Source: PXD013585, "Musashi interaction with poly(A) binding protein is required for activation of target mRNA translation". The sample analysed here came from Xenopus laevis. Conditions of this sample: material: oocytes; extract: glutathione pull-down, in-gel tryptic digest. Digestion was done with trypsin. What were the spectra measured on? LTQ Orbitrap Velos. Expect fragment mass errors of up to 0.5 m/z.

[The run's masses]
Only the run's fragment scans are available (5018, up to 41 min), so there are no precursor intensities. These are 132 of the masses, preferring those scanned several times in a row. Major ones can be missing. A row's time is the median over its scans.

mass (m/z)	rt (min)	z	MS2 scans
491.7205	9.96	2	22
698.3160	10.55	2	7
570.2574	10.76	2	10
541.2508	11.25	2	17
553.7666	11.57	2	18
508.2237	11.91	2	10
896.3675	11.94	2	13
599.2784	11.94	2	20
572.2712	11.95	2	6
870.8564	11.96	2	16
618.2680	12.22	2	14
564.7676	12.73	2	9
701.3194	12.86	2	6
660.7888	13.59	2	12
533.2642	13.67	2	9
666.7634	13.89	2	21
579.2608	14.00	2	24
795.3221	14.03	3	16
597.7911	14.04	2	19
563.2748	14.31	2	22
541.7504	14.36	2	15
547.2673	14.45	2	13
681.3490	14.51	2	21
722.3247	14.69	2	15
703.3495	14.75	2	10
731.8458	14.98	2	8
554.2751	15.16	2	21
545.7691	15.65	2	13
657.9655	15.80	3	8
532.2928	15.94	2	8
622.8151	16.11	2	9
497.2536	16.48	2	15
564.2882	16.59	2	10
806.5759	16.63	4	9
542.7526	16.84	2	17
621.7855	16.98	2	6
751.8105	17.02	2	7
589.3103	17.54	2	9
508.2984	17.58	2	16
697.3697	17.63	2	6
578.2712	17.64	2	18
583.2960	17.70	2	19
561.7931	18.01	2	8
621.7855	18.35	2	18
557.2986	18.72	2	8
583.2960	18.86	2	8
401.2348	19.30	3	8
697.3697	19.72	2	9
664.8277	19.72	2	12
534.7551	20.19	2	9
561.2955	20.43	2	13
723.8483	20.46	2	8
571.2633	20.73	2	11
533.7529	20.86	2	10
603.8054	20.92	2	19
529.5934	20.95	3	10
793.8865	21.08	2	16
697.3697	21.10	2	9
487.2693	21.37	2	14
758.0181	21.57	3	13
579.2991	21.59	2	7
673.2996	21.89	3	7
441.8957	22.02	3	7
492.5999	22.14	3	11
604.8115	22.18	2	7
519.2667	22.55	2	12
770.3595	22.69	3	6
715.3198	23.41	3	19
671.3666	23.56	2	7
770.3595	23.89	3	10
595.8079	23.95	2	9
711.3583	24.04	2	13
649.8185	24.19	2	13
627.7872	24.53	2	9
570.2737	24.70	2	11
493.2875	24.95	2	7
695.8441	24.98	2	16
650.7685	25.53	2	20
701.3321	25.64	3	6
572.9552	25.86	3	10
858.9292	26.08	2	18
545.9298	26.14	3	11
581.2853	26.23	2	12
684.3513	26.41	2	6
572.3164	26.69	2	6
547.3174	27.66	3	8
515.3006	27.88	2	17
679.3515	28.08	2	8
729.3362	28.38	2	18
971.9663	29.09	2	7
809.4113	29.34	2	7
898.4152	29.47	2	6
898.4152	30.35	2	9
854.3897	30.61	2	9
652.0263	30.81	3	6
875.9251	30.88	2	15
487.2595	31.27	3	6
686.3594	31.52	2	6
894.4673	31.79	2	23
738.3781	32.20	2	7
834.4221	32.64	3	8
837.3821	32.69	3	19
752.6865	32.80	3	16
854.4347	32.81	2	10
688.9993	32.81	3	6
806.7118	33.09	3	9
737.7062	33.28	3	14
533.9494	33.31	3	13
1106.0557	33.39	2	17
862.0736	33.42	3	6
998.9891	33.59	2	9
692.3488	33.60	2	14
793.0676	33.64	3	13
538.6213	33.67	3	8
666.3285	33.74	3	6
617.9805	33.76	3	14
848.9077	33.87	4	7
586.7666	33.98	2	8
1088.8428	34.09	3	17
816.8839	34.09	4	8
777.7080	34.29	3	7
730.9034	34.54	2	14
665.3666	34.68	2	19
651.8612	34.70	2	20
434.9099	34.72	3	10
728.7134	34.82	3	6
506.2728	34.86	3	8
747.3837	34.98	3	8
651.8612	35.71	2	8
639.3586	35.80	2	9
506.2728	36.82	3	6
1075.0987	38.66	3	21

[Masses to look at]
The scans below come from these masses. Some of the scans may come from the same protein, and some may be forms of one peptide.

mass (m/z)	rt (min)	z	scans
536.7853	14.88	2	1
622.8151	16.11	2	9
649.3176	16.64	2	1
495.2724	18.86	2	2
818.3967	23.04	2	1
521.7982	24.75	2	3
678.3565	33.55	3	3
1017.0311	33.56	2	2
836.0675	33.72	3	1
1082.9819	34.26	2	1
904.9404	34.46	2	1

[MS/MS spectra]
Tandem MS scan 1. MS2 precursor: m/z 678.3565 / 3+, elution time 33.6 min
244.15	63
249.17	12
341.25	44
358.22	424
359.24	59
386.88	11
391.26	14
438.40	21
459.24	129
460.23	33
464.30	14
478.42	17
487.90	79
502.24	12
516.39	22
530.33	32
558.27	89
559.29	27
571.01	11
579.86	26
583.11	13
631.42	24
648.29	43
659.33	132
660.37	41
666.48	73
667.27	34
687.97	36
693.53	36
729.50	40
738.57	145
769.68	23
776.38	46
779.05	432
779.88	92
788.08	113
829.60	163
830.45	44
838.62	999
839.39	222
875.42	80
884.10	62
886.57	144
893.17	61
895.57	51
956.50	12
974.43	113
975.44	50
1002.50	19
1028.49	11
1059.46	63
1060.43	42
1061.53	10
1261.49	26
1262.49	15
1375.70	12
Peaks accounted for: y2 (244.15) | y3 (358.22) | y4 (459.24) | y5 (558.27) | y6 (659.33) | y9 (1002.50) | y10 (1059.46) | y10 2+ (530.33) | y11 2+ (579.86) | y13 2+ (693.53) | y18 2+ (893.17) | b7 (648.29) | b8 (776.38) | b9 (875.42) | b10 (974.43) | b10 2+ (487.90) | b11 2+ (516.39) | b13 (1261.49) | b13 2+ (631.42) | b14 2+ (687.97) | b15 2+ (738.57) | b16 2+ (788.08) | b17 2+ (838.62) | b18 2+ (895.57) | y18-H2O 2+ (884.10) | b15-H2O 2+ (729.50) | b17-H2O 2+ (829.60) | b18-H2O 2+ (886.57) | y3 isotope (359.24) | y5 isotope (559.29) | y6 isotope (660.37) | b10 isotope (975.44) | y10 isotope (1060.43) | b13 isotope (1262.49)
Top candidate: FTAASGIQVVGDDLTVTNPK (moderate)
Protein: Alpha-enolase (eno1, P08734), if the peptide is right

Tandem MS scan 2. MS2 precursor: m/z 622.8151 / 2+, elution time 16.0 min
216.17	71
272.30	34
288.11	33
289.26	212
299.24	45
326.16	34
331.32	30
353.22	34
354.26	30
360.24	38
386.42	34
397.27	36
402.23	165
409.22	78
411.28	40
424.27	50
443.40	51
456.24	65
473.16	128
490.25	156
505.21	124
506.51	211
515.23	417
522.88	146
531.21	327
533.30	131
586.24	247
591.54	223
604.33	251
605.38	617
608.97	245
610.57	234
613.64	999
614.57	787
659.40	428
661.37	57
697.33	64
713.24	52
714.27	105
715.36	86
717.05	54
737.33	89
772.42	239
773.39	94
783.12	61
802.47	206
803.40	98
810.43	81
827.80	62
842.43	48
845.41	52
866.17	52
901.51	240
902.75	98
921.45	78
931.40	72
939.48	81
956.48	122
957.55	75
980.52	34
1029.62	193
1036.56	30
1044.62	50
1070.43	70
Peaks accounted for: y3 (289.26) | y6 (531.21) | y7 (659.40) | y9 (845.41) | y11 (1044.62) | y11 2+ (522.88) | b6 (586.24) | b7 (714.27) | b9 (842.43) | b10 (956.48) | y5-H2O (456.24) | b7-NH3 (697.33) | b10-NH3 (939.48) | prec-H2O 2+ (613.64) | b10 isotope (957.55)
Top candidate: AEQAEGKGANAAK (high)
Protein: Glycine receptor subunit beta (glrb.L, A0A974DXN5)

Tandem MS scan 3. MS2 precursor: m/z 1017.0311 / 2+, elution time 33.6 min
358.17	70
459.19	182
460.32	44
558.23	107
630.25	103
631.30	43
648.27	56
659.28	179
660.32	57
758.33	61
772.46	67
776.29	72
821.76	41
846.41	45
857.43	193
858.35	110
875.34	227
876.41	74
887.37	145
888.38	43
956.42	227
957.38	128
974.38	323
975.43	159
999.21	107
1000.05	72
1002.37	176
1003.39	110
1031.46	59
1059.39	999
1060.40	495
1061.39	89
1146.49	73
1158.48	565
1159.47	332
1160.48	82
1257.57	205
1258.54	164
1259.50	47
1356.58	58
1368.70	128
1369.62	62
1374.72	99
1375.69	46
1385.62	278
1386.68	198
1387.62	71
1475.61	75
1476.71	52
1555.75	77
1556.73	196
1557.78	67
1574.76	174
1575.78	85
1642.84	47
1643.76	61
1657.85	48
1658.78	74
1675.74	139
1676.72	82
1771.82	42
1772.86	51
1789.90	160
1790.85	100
Peaks accounted for: y3 (358.17) | y4 (459.19) | y5 (558.23) | y6 (659.28) | y7 (772.46) | y8 (887.37) | y9 (1002.37) | y10 (1059.39) | y11 (1158.48) | y12 (1257.57) | y13 (1385.62) | y15 (1555.75) | y16 (1642.84) | y16 2+ (821.76) | b7 (648.27) | b8 (776.29) | b9 (875.34) | b10 (974.38) | b11 (1031.46) | b12 (1146.49) | b14 (1374.72) | b15 (1475.61) | b16 (1574.76) | b17 (1675.74) | b18 (1789.90) | b7-H2O (630.25) | b8-H2O (758.33) | b10-H2O (956.42) | b14-H2O (1356.58) | b16-H2O (1556.73) | b17-H2O (1657.85) | b17-NH3 (1658.78) | b18-H2O (1771.82) | b18-NH3 (1772.86) | b9-H2O or y17 2+ (857.43) | y4 isotope (460.32) | b7-H2O isotope (631.30) | y6 isotope (660.32) | b9 isotope (876.41) | y8 isotope (888.38) | b10 isotope (975.43) | y9 isotope (1003.39) | y10 isotope (1060.40) | y11 isotope (1159.47) | y12 isotope (1258.54) | b14 isotope (1375.69) | y13 isotope (1386.68) | b15 isotope (1476.71) | b16 isotope (1575.78) | b17 isotope (1676.72) | b18 isotope (1790.85)
Top candidate: FTAASGIQVVGDDLTVTNPK (high)
Protein: Alpha-enolase (eno1, P08734)

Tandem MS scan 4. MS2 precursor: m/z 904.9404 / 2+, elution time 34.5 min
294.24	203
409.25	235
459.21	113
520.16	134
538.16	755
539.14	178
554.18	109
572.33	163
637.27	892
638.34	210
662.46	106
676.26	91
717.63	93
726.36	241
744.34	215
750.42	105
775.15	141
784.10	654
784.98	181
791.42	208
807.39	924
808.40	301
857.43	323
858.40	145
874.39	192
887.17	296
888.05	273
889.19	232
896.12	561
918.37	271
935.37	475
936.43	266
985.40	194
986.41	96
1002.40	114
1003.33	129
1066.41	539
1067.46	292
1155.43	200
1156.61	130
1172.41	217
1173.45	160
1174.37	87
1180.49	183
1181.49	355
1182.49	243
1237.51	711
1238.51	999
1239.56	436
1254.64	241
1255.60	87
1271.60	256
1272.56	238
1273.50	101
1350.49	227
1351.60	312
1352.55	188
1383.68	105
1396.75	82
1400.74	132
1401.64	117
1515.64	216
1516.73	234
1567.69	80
Peaks accounted for: y2 (294.24) | y3 (409.25) | y4 (538.16) | y5 (637.27) | y6 (750.42) | y7 (807.39) | y8 (935.37) | y9 (1066.41) | y10 (1180.49) | y11 (1237.51) | y12 (1350.49) | y14 2+ (784.10) | b4 (459.21) | b5 (572.33) | b8 (874.39) | b9 (1002.40) | b11 (1172.41) | b12 (1271.60) | b13 (1400.74) | b14 (1515.64) | y4-H2O (520.16) | y8-NH3 (918.37) | b5-H2O (554.18) | b7-NH3 (726.36) | b9-NH3 (985.40) | b11-NH3 (1155.43) | b12-NH3 (1254.64) | b13-NH3 (1383.68) | prec-H2O 2+ (896.12) | y4 isotope (539.14) | y5 isotope (638.34) | y7 isotope (808.40) | y8 isotope (936.43) | b9-NH3 isotope (986.41) | y9 isotope (1067.46) | b11-NH3 isotope (1156.61) | b11 isotope (1173.45) | b12-NH3 isotope (1255.60) | b12 isotope (1272.56) | b13 isotope (1401.64) | b14 isotope (1516.73)
Top candidate: LESELGNMQGLVEDFK (very high)
Protein: Keratin, type II cytoskeletal 8 (krt8.L, A0A974DRN8) (or a close relative)

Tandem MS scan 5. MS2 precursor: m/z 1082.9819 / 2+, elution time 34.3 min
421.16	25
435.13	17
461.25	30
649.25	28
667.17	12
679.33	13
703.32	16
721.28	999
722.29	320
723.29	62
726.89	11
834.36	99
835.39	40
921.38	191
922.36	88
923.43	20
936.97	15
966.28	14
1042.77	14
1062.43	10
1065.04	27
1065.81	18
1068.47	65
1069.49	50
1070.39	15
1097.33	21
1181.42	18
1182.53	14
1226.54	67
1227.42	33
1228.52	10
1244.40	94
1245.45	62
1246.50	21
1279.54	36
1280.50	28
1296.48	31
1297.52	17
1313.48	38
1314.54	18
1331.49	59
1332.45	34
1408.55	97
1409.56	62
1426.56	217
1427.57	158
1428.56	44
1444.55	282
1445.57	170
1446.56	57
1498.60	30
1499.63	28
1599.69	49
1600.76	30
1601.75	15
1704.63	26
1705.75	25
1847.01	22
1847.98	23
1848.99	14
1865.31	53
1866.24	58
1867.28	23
Peaks accounted for: y4 (461.25) | y6 (721.28) | y7 (834.36) | y8 (921.38) | y9 (1068.47) | y11 (1296.48) | y13 (1498.60) | y14 (1599.69) | b9 (1097.33) | b10 (1244.40) | b11 (1331.49) | b12 (1444.55) | b14 (1704.63) | y11-NH3 (1279.54) | b5-H2O (649.25) | b8-H2O (966.28) | b10-H2O (1226.54) | b11-H2O (1313.48) | b12-H2O (1426.56) | y6 isotope (722.29) | y7 isotope (835.39) | y8 isotope (922.36) | b10-H2O isotope (1227.42) | b10 isotope (1245.45) | y11-NH3 isotope (1280.50) | y11 isotope (1297.52) | b11-H2O isotope (1314.54) | b11 isotope (1332.45) | b12-H2O isotope (1427.57) | b12 isotope (1445.57) | y13 isotope (1499.63) | y14 isotope (1600.76) | b14 isotope (1705.75)
Top candidate: EYC(+57.02)ITSDDLFSLPYC(+57.02)PGK (very high)
Protein: Thioredoxin reductase 3 (txnrd3.S, A0A8J0QGF0)

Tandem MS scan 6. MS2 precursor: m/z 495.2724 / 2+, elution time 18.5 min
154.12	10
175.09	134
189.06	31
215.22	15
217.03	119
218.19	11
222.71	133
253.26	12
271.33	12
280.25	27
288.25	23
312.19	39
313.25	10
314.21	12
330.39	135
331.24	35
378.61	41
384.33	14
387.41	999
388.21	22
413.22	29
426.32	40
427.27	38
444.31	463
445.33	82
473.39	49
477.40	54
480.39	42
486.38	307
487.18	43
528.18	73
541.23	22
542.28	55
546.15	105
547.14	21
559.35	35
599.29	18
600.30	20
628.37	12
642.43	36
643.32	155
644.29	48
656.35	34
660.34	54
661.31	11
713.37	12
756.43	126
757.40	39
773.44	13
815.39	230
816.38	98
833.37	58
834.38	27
Peaks accounted for: y1 (175.09) | y2 (331.24) | y3 (444.31) | y4 (559.35) | y4 2+ (280.25) | y5 (660.34) | y6 2+ (387.41) | b2 (217.03) | b5 (546.15) | b7 (815.39) | y3-H2O (426.32) | y4-H2O (541.23) | y4-NH3 (542.28) | y5-H2O (642.43) | y5-NH3 (643.32) | y6-NH3 (756.43) | b3-H2O (312.19) | b4-H2O (413.22) | b5-H2O (528.18) | a2 (189.06) | prec-H2O 2+ (486.38) | y3 isotope (445.33) | b5 isotope (547.14) | y5-NH3 isotope (644.29) | y5 isotope (661.31) | y6-NH3 isotope (757.40) | b7 isotope (816.38)
Top candidate: SEITDLRR (very high)
Protein: Keratin, type I cytoskeletal 19 (krt19.L, A0A8J0TRW3) (or a close relative)

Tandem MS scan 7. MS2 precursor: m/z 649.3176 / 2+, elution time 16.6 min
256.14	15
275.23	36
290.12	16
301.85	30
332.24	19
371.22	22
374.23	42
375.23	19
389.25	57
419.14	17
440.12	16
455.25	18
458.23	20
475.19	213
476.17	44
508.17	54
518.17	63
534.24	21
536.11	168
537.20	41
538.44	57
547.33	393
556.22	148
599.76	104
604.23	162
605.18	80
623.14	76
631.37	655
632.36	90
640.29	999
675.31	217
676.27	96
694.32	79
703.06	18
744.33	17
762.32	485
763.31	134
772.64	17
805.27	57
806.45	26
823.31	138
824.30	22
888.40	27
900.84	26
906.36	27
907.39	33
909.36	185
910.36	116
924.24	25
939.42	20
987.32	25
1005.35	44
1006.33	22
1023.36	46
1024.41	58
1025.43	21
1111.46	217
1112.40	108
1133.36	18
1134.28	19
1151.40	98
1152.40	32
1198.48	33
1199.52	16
Peaks accounted for: y2 (275.23) | y3 (374.23) | y4 (475.19) | y5 (604.23) | y6 (675.31) | y7 (762.32) | y8 (909.36) | y9 (1024.41) | y10 (1111.46) | y10 2+ (556.22) | y11 (1198.48) | y11 2+ (599.76) | b5 (536.11) | b6 (623.14) | b7 (694.32) | b8 (823.31) | b9 (924.24) | b10 (1023.36) | b11 (1151.40) | y4-NH3 (458.23) | y7-H2O (744.33) | y10-H2O 2+ (547.33) | b4-H2O (371.22) | b5-H2O (518.17) | b8-H2O (805.27) | b9-H2O (906.36) | b10-H2O (1005.35) | a5 (508.17) | prec-H2O 2+ (640.29) | y4 isotope (476.17) | b5 isotope (537.20) | y6 isotope (676.27) | y7 isotope (763.31) | b8-H2O isotope (806.45) | b8 isotope (824.30) | y8 isotope (910.36) | y9 isotope (1025.43) | y10 isotope (1112.40) | b11 isotope (1152.40) | y11 isotope (1199.52)
Top candidate: VSSDFSAETVQK (very high)
Protein: Protein FAM114A2 (XELAEV_18019985mg, A0A974D6Y5)

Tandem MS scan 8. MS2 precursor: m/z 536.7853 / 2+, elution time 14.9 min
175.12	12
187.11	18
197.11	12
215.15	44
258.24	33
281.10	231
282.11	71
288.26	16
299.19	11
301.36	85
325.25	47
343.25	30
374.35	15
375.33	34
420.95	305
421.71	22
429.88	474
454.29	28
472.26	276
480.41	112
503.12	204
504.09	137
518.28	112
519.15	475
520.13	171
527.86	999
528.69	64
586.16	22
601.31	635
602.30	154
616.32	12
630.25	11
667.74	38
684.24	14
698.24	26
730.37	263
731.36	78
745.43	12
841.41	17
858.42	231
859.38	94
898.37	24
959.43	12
Peaks accounted for: y1 (175.12) | y2 (288.26) | y3 (375.33) | y5 (601.31) | y5 2+ (301.36) | y6 (730.37) | y7 (858.42) | y7 2+ (429.88) | y8 2+ (480.41) | b2 (215.15) | b3 (343.25) | b4 (472.26) | b6 (698.24) | b8 (898.37) | y7-H2O 2+ (420.95) | b2-H2O (197.11) | b3-H2O (325.25) | b4-H2O (454.29) | a2 (187.11) | prec-H2O 2+ (527.86) | y5 isotope (602.30) | y6 isotope (731.36) | y7 isotope (859.38)
Top candidate: LTQEPESLR (very high)
Protein: Clathrin light chain (cltb.S, A0A8J1MQ88)

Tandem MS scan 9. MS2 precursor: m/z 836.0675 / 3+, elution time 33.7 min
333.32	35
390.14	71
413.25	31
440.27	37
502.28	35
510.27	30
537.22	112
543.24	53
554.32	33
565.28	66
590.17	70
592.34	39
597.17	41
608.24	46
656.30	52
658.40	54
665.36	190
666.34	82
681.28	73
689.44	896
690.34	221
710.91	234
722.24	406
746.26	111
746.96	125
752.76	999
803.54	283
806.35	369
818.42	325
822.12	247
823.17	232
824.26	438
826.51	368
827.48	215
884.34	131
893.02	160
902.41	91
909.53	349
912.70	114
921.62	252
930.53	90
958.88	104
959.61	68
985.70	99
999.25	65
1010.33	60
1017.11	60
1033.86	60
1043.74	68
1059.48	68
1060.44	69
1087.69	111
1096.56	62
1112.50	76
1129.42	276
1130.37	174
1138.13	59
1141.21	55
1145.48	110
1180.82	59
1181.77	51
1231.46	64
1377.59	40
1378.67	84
Peaks accounted for: y4 (390.14) | y5 (537.22) | y6 (608.24) | y7 (665.36) | y8 (722.24) | y15 (1377.59) | y15 2+ (689.44) | y16 2+ (746.26) | y19 2+ (909.53) | y20 2+ (958.88) | b9 (902.41) | b11 (1129.42) | b18 2+ (893.02) | b19 2+ (921.62) | b21 2+ (985.70) | b23 2+ (1087.69) | b25 2+ (1180.82) | y9-NH3 (818.42) | b11-NH3 (1112.50) | b19-H2O 2+ (912.70) | y7 isotope (666.34) | b11 isotope (1130.37)
Top candidate: GSDC(+57.02)GLVNVNIPTSGAEIGGAFGGEK (very high)
Protein: Alpha-aminoadipic semialdehyde dehydrogenase (aldh7a1.S, A0A1L8HR02)

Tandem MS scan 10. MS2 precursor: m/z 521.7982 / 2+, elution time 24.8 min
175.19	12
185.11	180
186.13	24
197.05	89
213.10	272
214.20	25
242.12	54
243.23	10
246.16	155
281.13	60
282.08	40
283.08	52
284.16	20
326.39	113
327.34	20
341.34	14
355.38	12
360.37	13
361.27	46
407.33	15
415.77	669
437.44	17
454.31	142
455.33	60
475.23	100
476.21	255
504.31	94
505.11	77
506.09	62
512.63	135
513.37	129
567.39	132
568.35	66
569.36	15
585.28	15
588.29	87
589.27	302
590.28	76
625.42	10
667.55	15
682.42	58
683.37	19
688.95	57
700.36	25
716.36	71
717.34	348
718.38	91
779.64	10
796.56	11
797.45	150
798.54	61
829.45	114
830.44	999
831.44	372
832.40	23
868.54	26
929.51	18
Peaks accounted for: y2 (246.16) | y4 (475.23) | y5 (588.29) | y6 (717.34) | y7 (830.44) | y7 2+ (415.77) | b2 (213.10) | b3 (326.39) | b4 (455.33) | b5 (568.35) | b7 (797.45) | b8 (868.54) | y6-NH3 (700.36) | a2 (185.11) | prec-H2O 2+ (512.63) | b5 isotope (569.36) | y6 isotope (718.38) | b7 isotope (798.54) | y7 isotope (831.44)
Top candidate: VILEIDNAR (high)

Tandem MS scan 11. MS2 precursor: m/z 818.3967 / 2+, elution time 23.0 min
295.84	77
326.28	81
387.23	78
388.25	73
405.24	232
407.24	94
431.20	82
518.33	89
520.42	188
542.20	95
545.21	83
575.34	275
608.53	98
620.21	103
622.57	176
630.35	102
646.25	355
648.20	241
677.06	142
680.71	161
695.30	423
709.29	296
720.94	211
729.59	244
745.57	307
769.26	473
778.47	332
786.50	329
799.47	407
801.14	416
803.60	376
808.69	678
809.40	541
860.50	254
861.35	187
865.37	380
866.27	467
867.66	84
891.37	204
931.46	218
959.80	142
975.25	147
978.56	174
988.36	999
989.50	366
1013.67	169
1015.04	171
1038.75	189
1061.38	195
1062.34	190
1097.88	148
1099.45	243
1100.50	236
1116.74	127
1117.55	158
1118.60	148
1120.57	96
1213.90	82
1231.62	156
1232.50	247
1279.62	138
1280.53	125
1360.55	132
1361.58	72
Peaks accounted for: y3 (405.24) | y4 (518.33) | y5 (575.34) | y6 (646.25) | y7 (745.57) | y8 (860.50) | y9 (931.46) | y10 (988.36) | y11 (1116.74) | y12 (1279.62) | b4 (520.42) | b5 (648.20) | b8 (891.37) | b10 (1061.38) | b12 (1231.62) | b13 (1360.55) | y3-H2O (387.23) | y11-NH3 (1099.45) | b5-H2O (630.35) | a5 (620.21) | prec-H2O 2+ (809.40) | y10 isotope (989.50) | y12 isotope (1280.53) | b13 isotope (1361.58)
Top candidate: IDQYQGADVAGLEEK (very high)
Protein: MGC81675 protein (txnl1.S, Q6DDW1)

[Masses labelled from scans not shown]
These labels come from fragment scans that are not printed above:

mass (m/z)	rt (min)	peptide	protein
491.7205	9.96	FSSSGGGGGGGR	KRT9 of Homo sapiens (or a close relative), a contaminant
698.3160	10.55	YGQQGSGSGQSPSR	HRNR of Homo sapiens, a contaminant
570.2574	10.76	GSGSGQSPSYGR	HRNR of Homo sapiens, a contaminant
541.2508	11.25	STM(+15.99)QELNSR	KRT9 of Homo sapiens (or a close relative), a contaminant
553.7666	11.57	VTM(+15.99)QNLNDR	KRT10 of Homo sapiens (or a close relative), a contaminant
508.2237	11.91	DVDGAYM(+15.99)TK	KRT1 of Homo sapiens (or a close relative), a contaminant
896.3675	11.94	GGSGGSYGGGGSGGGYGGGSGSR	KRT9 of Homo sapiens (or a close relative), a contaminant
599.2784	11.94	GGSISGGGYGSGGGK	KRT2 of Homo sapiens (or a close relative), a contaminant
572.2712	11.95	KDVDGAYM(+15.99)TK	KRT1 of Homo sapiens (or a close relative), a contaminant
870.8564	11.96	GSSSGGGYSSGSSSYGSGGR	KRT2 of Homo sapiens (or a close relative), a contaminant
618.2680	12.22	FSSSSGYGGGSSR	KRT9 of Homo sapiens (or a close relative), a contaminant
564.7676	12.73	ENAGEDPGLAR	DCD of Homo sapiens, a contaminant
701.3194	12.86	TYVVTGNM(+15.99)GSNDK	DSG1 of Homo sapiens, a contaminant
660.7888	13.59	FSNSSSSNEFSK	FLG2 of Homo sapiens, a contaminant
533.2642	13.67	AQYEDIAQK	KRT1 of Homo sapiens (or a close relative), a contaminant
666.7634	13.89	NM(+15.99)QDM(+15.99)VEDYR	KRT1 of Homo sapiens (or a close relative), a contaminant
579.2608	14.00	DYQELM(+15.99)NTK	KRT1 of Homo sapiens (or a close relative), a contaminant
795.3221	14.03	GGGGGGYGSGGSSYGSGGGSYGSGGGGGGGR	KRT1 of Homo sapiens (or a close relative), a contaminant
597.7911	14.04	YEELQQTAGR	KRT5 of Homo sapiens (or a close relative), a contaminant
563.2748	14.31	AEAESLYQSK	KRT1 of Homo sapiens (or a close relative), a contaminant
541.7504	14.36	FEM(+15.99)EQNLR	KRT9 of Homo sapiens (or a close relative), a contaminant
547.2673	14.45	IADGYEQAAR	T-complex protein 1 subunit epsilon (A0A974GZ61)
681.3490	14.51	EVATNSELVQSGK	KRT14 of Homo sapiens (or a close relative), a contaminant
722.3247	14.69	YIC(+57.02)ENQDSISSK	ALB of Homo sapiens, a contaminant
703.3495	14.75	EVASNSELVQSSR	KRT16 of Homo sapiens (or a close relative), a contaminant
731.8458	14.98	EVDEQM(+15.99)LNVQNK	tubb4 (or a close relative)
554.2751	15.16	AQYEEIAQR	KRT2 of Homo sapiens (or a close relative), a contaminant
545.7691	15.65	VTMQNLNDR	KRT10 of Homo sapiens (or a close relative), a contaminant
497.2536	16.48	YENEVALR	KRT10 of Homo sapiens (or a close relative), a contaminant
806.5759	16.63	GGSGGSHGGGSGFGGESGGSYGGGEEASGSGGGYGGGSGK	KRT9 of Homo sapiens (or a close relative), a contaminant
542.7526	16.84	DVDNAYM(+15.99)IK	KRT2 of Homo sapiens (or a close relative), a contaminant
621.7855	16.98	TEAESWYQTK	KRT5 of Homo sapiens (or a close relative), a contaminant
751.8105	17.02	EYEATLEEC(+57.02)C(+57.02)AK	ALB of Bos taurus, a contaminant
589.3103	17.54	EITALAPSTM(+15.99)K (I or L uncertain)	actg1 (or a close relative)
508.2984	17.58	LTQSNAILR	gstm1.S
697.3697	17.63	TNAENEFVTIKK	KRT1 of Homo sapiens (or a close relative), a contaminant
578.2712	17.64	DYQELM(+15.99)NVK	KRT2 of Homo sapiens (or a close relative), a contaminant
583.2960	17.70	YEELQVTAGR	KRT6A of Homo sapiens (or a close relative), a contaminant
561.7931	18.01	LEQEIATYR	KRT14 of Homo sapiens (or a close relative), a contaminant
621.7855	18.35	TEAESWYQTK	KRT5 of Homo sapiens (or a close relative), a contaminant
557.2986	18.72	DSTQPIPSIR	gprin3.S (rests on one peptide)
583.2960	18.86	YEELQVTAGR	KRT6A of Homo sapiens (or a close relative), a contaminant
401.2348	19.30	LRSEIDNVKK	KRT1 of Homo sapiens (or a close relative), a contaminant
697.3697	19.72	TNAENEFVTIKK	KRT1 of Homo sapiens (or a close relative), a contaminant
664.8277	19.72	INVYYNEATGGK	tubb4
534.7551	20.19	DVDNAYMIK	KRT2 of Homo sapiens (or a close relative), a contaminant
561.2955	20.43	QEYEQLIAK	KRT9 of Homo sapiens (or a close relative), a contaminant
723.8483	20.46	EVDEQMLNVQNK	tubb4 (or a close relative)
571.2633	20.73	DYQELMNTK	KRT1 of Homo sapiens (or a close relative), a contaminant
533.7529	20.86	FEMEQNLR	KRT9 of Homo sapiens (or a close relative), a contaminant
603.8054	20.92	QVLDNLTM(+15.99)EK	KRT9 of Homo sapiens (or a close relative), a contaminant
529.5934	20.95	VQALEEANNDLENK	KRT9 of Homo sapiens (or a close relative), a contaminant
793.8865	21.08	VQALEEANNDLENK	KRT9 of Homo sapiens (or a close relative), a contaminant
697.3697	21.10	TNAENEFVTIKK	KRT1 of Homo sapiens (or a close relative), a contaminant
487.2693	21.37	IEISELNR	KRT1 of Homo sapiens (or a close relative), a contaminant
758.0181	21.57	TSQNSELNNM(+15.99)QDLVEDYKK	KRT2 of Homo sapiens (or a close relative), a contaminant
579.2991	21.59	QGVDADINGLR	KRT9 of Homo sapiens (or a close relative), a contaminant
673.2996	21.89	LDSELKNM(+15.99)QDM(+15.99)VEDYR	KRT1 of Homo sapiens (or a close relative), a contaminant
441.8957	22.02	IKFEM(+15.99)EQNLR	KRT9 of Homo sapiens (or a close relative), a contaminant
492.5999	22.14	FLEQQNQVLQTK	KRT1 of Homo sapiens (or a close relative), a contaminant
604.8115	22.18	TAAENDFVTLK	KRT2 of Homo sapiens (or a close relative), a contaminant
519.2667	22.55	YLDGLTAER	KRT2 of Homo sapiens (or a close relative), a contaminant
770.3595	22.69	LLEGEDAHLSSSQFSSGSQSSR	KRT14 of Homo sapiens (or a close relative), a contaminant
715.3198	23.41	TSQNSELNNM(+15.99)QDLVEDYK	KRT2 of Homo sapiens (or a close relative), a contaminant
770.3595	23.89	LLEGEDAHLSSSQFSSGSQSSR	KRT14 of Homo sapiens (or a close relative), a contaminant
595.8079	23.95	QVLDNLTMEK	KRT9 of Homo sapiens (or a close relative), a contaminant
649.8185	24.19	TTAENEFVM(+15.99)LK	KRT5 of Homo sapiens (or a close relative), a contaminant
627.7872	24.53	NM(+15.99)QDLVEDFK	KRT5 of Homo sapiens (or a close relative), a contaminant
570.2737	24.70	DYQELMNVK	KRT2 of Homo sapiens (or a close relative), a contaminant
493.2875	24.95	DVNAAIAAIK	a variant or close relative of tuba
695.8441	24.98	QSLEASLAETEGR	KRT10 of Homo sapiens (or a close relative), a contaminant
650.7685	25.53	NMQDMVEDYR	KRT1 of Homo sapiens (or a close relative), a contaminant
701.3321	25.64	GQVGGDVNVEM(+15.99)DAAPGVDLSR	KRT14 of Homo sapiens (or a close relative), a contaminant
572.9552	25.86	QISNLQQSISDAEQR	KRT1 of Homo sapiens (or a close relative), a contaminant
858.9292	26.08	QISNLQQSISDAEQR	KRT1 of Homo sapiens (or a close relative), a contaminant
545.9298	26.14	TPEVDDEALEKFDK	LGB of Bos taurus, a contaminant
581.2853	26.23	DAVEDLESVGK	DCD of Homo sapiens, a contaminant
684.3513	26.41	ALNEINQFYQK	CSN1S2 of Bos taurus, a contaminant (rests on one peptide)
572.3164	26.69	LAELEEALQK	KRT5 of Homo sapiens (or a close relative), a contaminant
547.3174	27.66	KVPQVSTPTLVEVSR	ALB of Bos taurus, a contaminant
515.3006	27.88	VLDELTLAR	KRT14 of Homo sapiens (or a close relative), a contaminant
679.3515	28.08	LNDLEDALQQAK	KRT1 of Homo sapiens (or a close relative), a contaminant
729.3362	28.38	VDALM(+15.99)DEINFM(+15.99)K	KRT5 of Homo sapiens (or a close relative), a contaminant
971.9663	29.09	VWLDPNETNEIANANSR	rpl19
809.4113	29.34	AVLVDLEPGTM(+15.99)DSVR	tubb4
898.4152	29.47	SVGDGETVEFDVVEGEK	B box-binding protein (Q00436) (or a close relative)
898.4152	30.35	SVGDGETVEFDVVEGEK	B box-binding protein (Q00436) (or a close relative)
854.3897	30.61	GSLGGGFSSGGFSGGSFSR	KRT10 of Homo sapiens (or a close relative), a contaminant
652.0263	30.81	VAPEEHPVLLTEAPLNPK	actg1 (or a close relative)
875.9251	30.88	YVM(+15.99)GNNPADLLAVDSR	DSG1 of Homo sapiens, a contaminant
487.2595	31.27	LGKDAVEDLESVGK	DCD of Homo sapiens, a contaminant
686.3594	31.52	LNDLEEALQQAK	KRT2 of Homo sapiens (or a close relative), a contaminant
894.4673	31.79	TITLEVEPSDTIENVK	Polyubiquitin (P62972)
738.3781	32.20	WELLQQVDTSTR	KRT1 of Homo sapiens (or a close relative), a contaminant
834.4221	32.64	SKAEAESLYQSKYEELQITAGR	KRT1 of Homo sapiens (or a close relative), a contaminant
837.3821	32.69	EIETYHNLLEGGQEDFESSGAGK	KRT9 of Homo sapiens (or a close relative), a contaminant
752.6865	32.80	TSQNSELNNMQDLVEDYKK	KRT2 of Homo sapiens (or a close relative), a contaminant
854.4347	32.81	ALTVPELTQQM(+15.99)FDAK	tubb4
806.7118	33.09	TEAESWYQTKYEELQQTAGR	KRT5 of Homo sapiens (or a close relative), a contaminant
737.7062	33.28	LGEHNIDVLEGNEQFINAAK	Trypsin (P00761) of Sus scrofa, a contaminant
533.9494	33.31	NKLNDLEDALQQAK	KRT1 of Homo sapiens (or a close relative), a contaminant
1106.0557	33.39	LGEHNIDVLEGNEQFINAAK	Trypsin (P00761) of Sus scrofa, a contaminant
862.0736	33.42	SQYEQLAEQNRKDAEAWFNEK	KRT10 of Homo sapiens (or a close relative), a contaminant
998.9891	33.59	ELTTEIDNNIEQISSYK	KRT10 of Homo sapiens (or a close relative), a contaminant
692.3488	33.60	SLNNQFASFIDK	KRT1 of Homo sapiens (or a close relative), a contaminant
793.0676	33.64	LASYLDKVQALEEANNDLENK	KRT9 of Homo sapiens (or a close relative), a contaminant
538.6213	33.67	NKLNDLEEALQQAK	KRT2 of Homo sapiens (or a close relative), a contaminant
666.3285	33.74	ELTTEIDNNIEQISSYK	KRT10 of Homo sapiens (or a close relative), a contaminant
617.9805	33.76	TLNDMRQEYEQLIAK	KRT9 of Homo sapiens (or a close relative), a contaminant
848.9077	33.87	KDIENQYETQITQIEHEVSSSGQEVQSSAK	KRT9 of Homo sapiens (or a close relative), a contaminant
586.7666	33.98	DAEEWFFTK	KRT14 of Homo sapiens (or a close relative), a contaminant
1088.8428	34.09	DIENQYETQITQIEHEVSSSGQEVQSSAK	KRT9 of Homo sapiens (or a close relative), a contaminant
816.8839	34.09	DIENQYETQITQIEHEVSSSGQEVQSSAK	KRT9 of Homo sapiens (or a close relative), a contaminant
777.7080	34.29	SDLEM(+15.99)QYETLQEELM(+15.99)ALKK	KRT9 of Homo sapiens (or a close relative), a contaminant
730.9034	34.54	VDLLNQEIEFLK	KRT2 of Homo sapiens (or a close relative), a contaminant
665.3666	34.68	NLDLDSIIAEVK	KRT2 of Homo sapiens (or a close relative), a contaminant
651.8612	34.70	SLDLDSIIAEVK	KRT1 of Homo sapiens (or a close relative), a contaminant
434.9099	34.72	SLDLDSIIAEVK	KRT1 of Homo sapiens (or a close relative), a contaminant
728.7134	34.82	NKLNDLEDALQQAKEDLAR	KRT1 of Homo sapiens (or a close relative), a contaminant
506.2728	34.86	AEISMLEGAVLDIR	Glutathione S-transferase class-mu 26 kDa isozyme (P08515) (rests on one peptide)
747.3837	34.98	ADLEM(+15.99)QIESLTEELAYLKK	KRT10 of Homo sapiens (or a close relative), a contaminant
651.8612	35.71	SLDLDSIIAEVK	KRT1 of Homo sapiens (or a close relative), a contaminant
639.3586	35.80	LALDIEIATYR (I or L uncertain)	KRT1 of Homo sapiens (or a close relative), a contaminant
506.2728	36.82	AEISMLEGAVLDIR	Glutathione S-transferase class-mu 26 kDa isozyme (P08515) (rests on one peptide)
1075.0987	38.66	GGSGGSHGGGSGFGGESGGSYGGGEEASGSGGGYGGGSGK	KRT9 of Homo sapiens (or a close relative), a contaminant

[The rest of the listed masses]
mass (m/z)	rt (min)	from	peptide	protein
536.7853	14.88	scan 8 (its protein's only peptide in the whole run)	LTQEPESLR	cltb.S (rests on one peptide)
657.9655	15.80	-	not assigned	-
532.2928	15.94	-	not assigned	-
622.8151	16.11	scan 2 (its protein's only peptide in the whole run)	AEQAEGKGANAAK	glrb.L (rests on one peptide)
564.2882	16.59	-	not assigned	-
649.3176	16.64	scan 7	VSSDFSAETVQK	Protein FAM114A2 (A0A974D6Y5)
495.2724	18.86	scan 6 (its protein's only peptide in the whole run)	SEITDLRR	krt19.L (or a close relative) (rests on one peptide)
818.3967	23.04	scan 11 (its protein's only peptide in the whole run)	IDQYQGADVAGLEEK	txnl1.S (rests on one peptide)
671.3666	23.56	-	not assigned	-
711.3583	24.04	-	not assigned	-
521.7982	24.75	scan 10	VILEIDNAR	-
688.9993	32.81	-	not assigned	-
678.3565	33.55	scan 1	FTAASGIQVVGDDLTVTNPK (uncertain)	eno1, if the peptide is right
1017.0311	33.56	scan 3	FTAASGIQVVGDDLTVTNPK	eno1
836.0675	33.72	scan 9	GSDC(+57.02)GLVNVNIPTSGAEIGGAFGGEK	aldh7a1.S
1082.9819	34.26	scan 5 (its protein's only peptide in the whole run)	EYC(+57.02)ITSDDLFSLPYC(+57.02)PGK	txnrd3.S (rests on one peptide)
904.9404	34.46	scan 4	LESELGNMQGLVEDFK	krt8.L (or a close relative)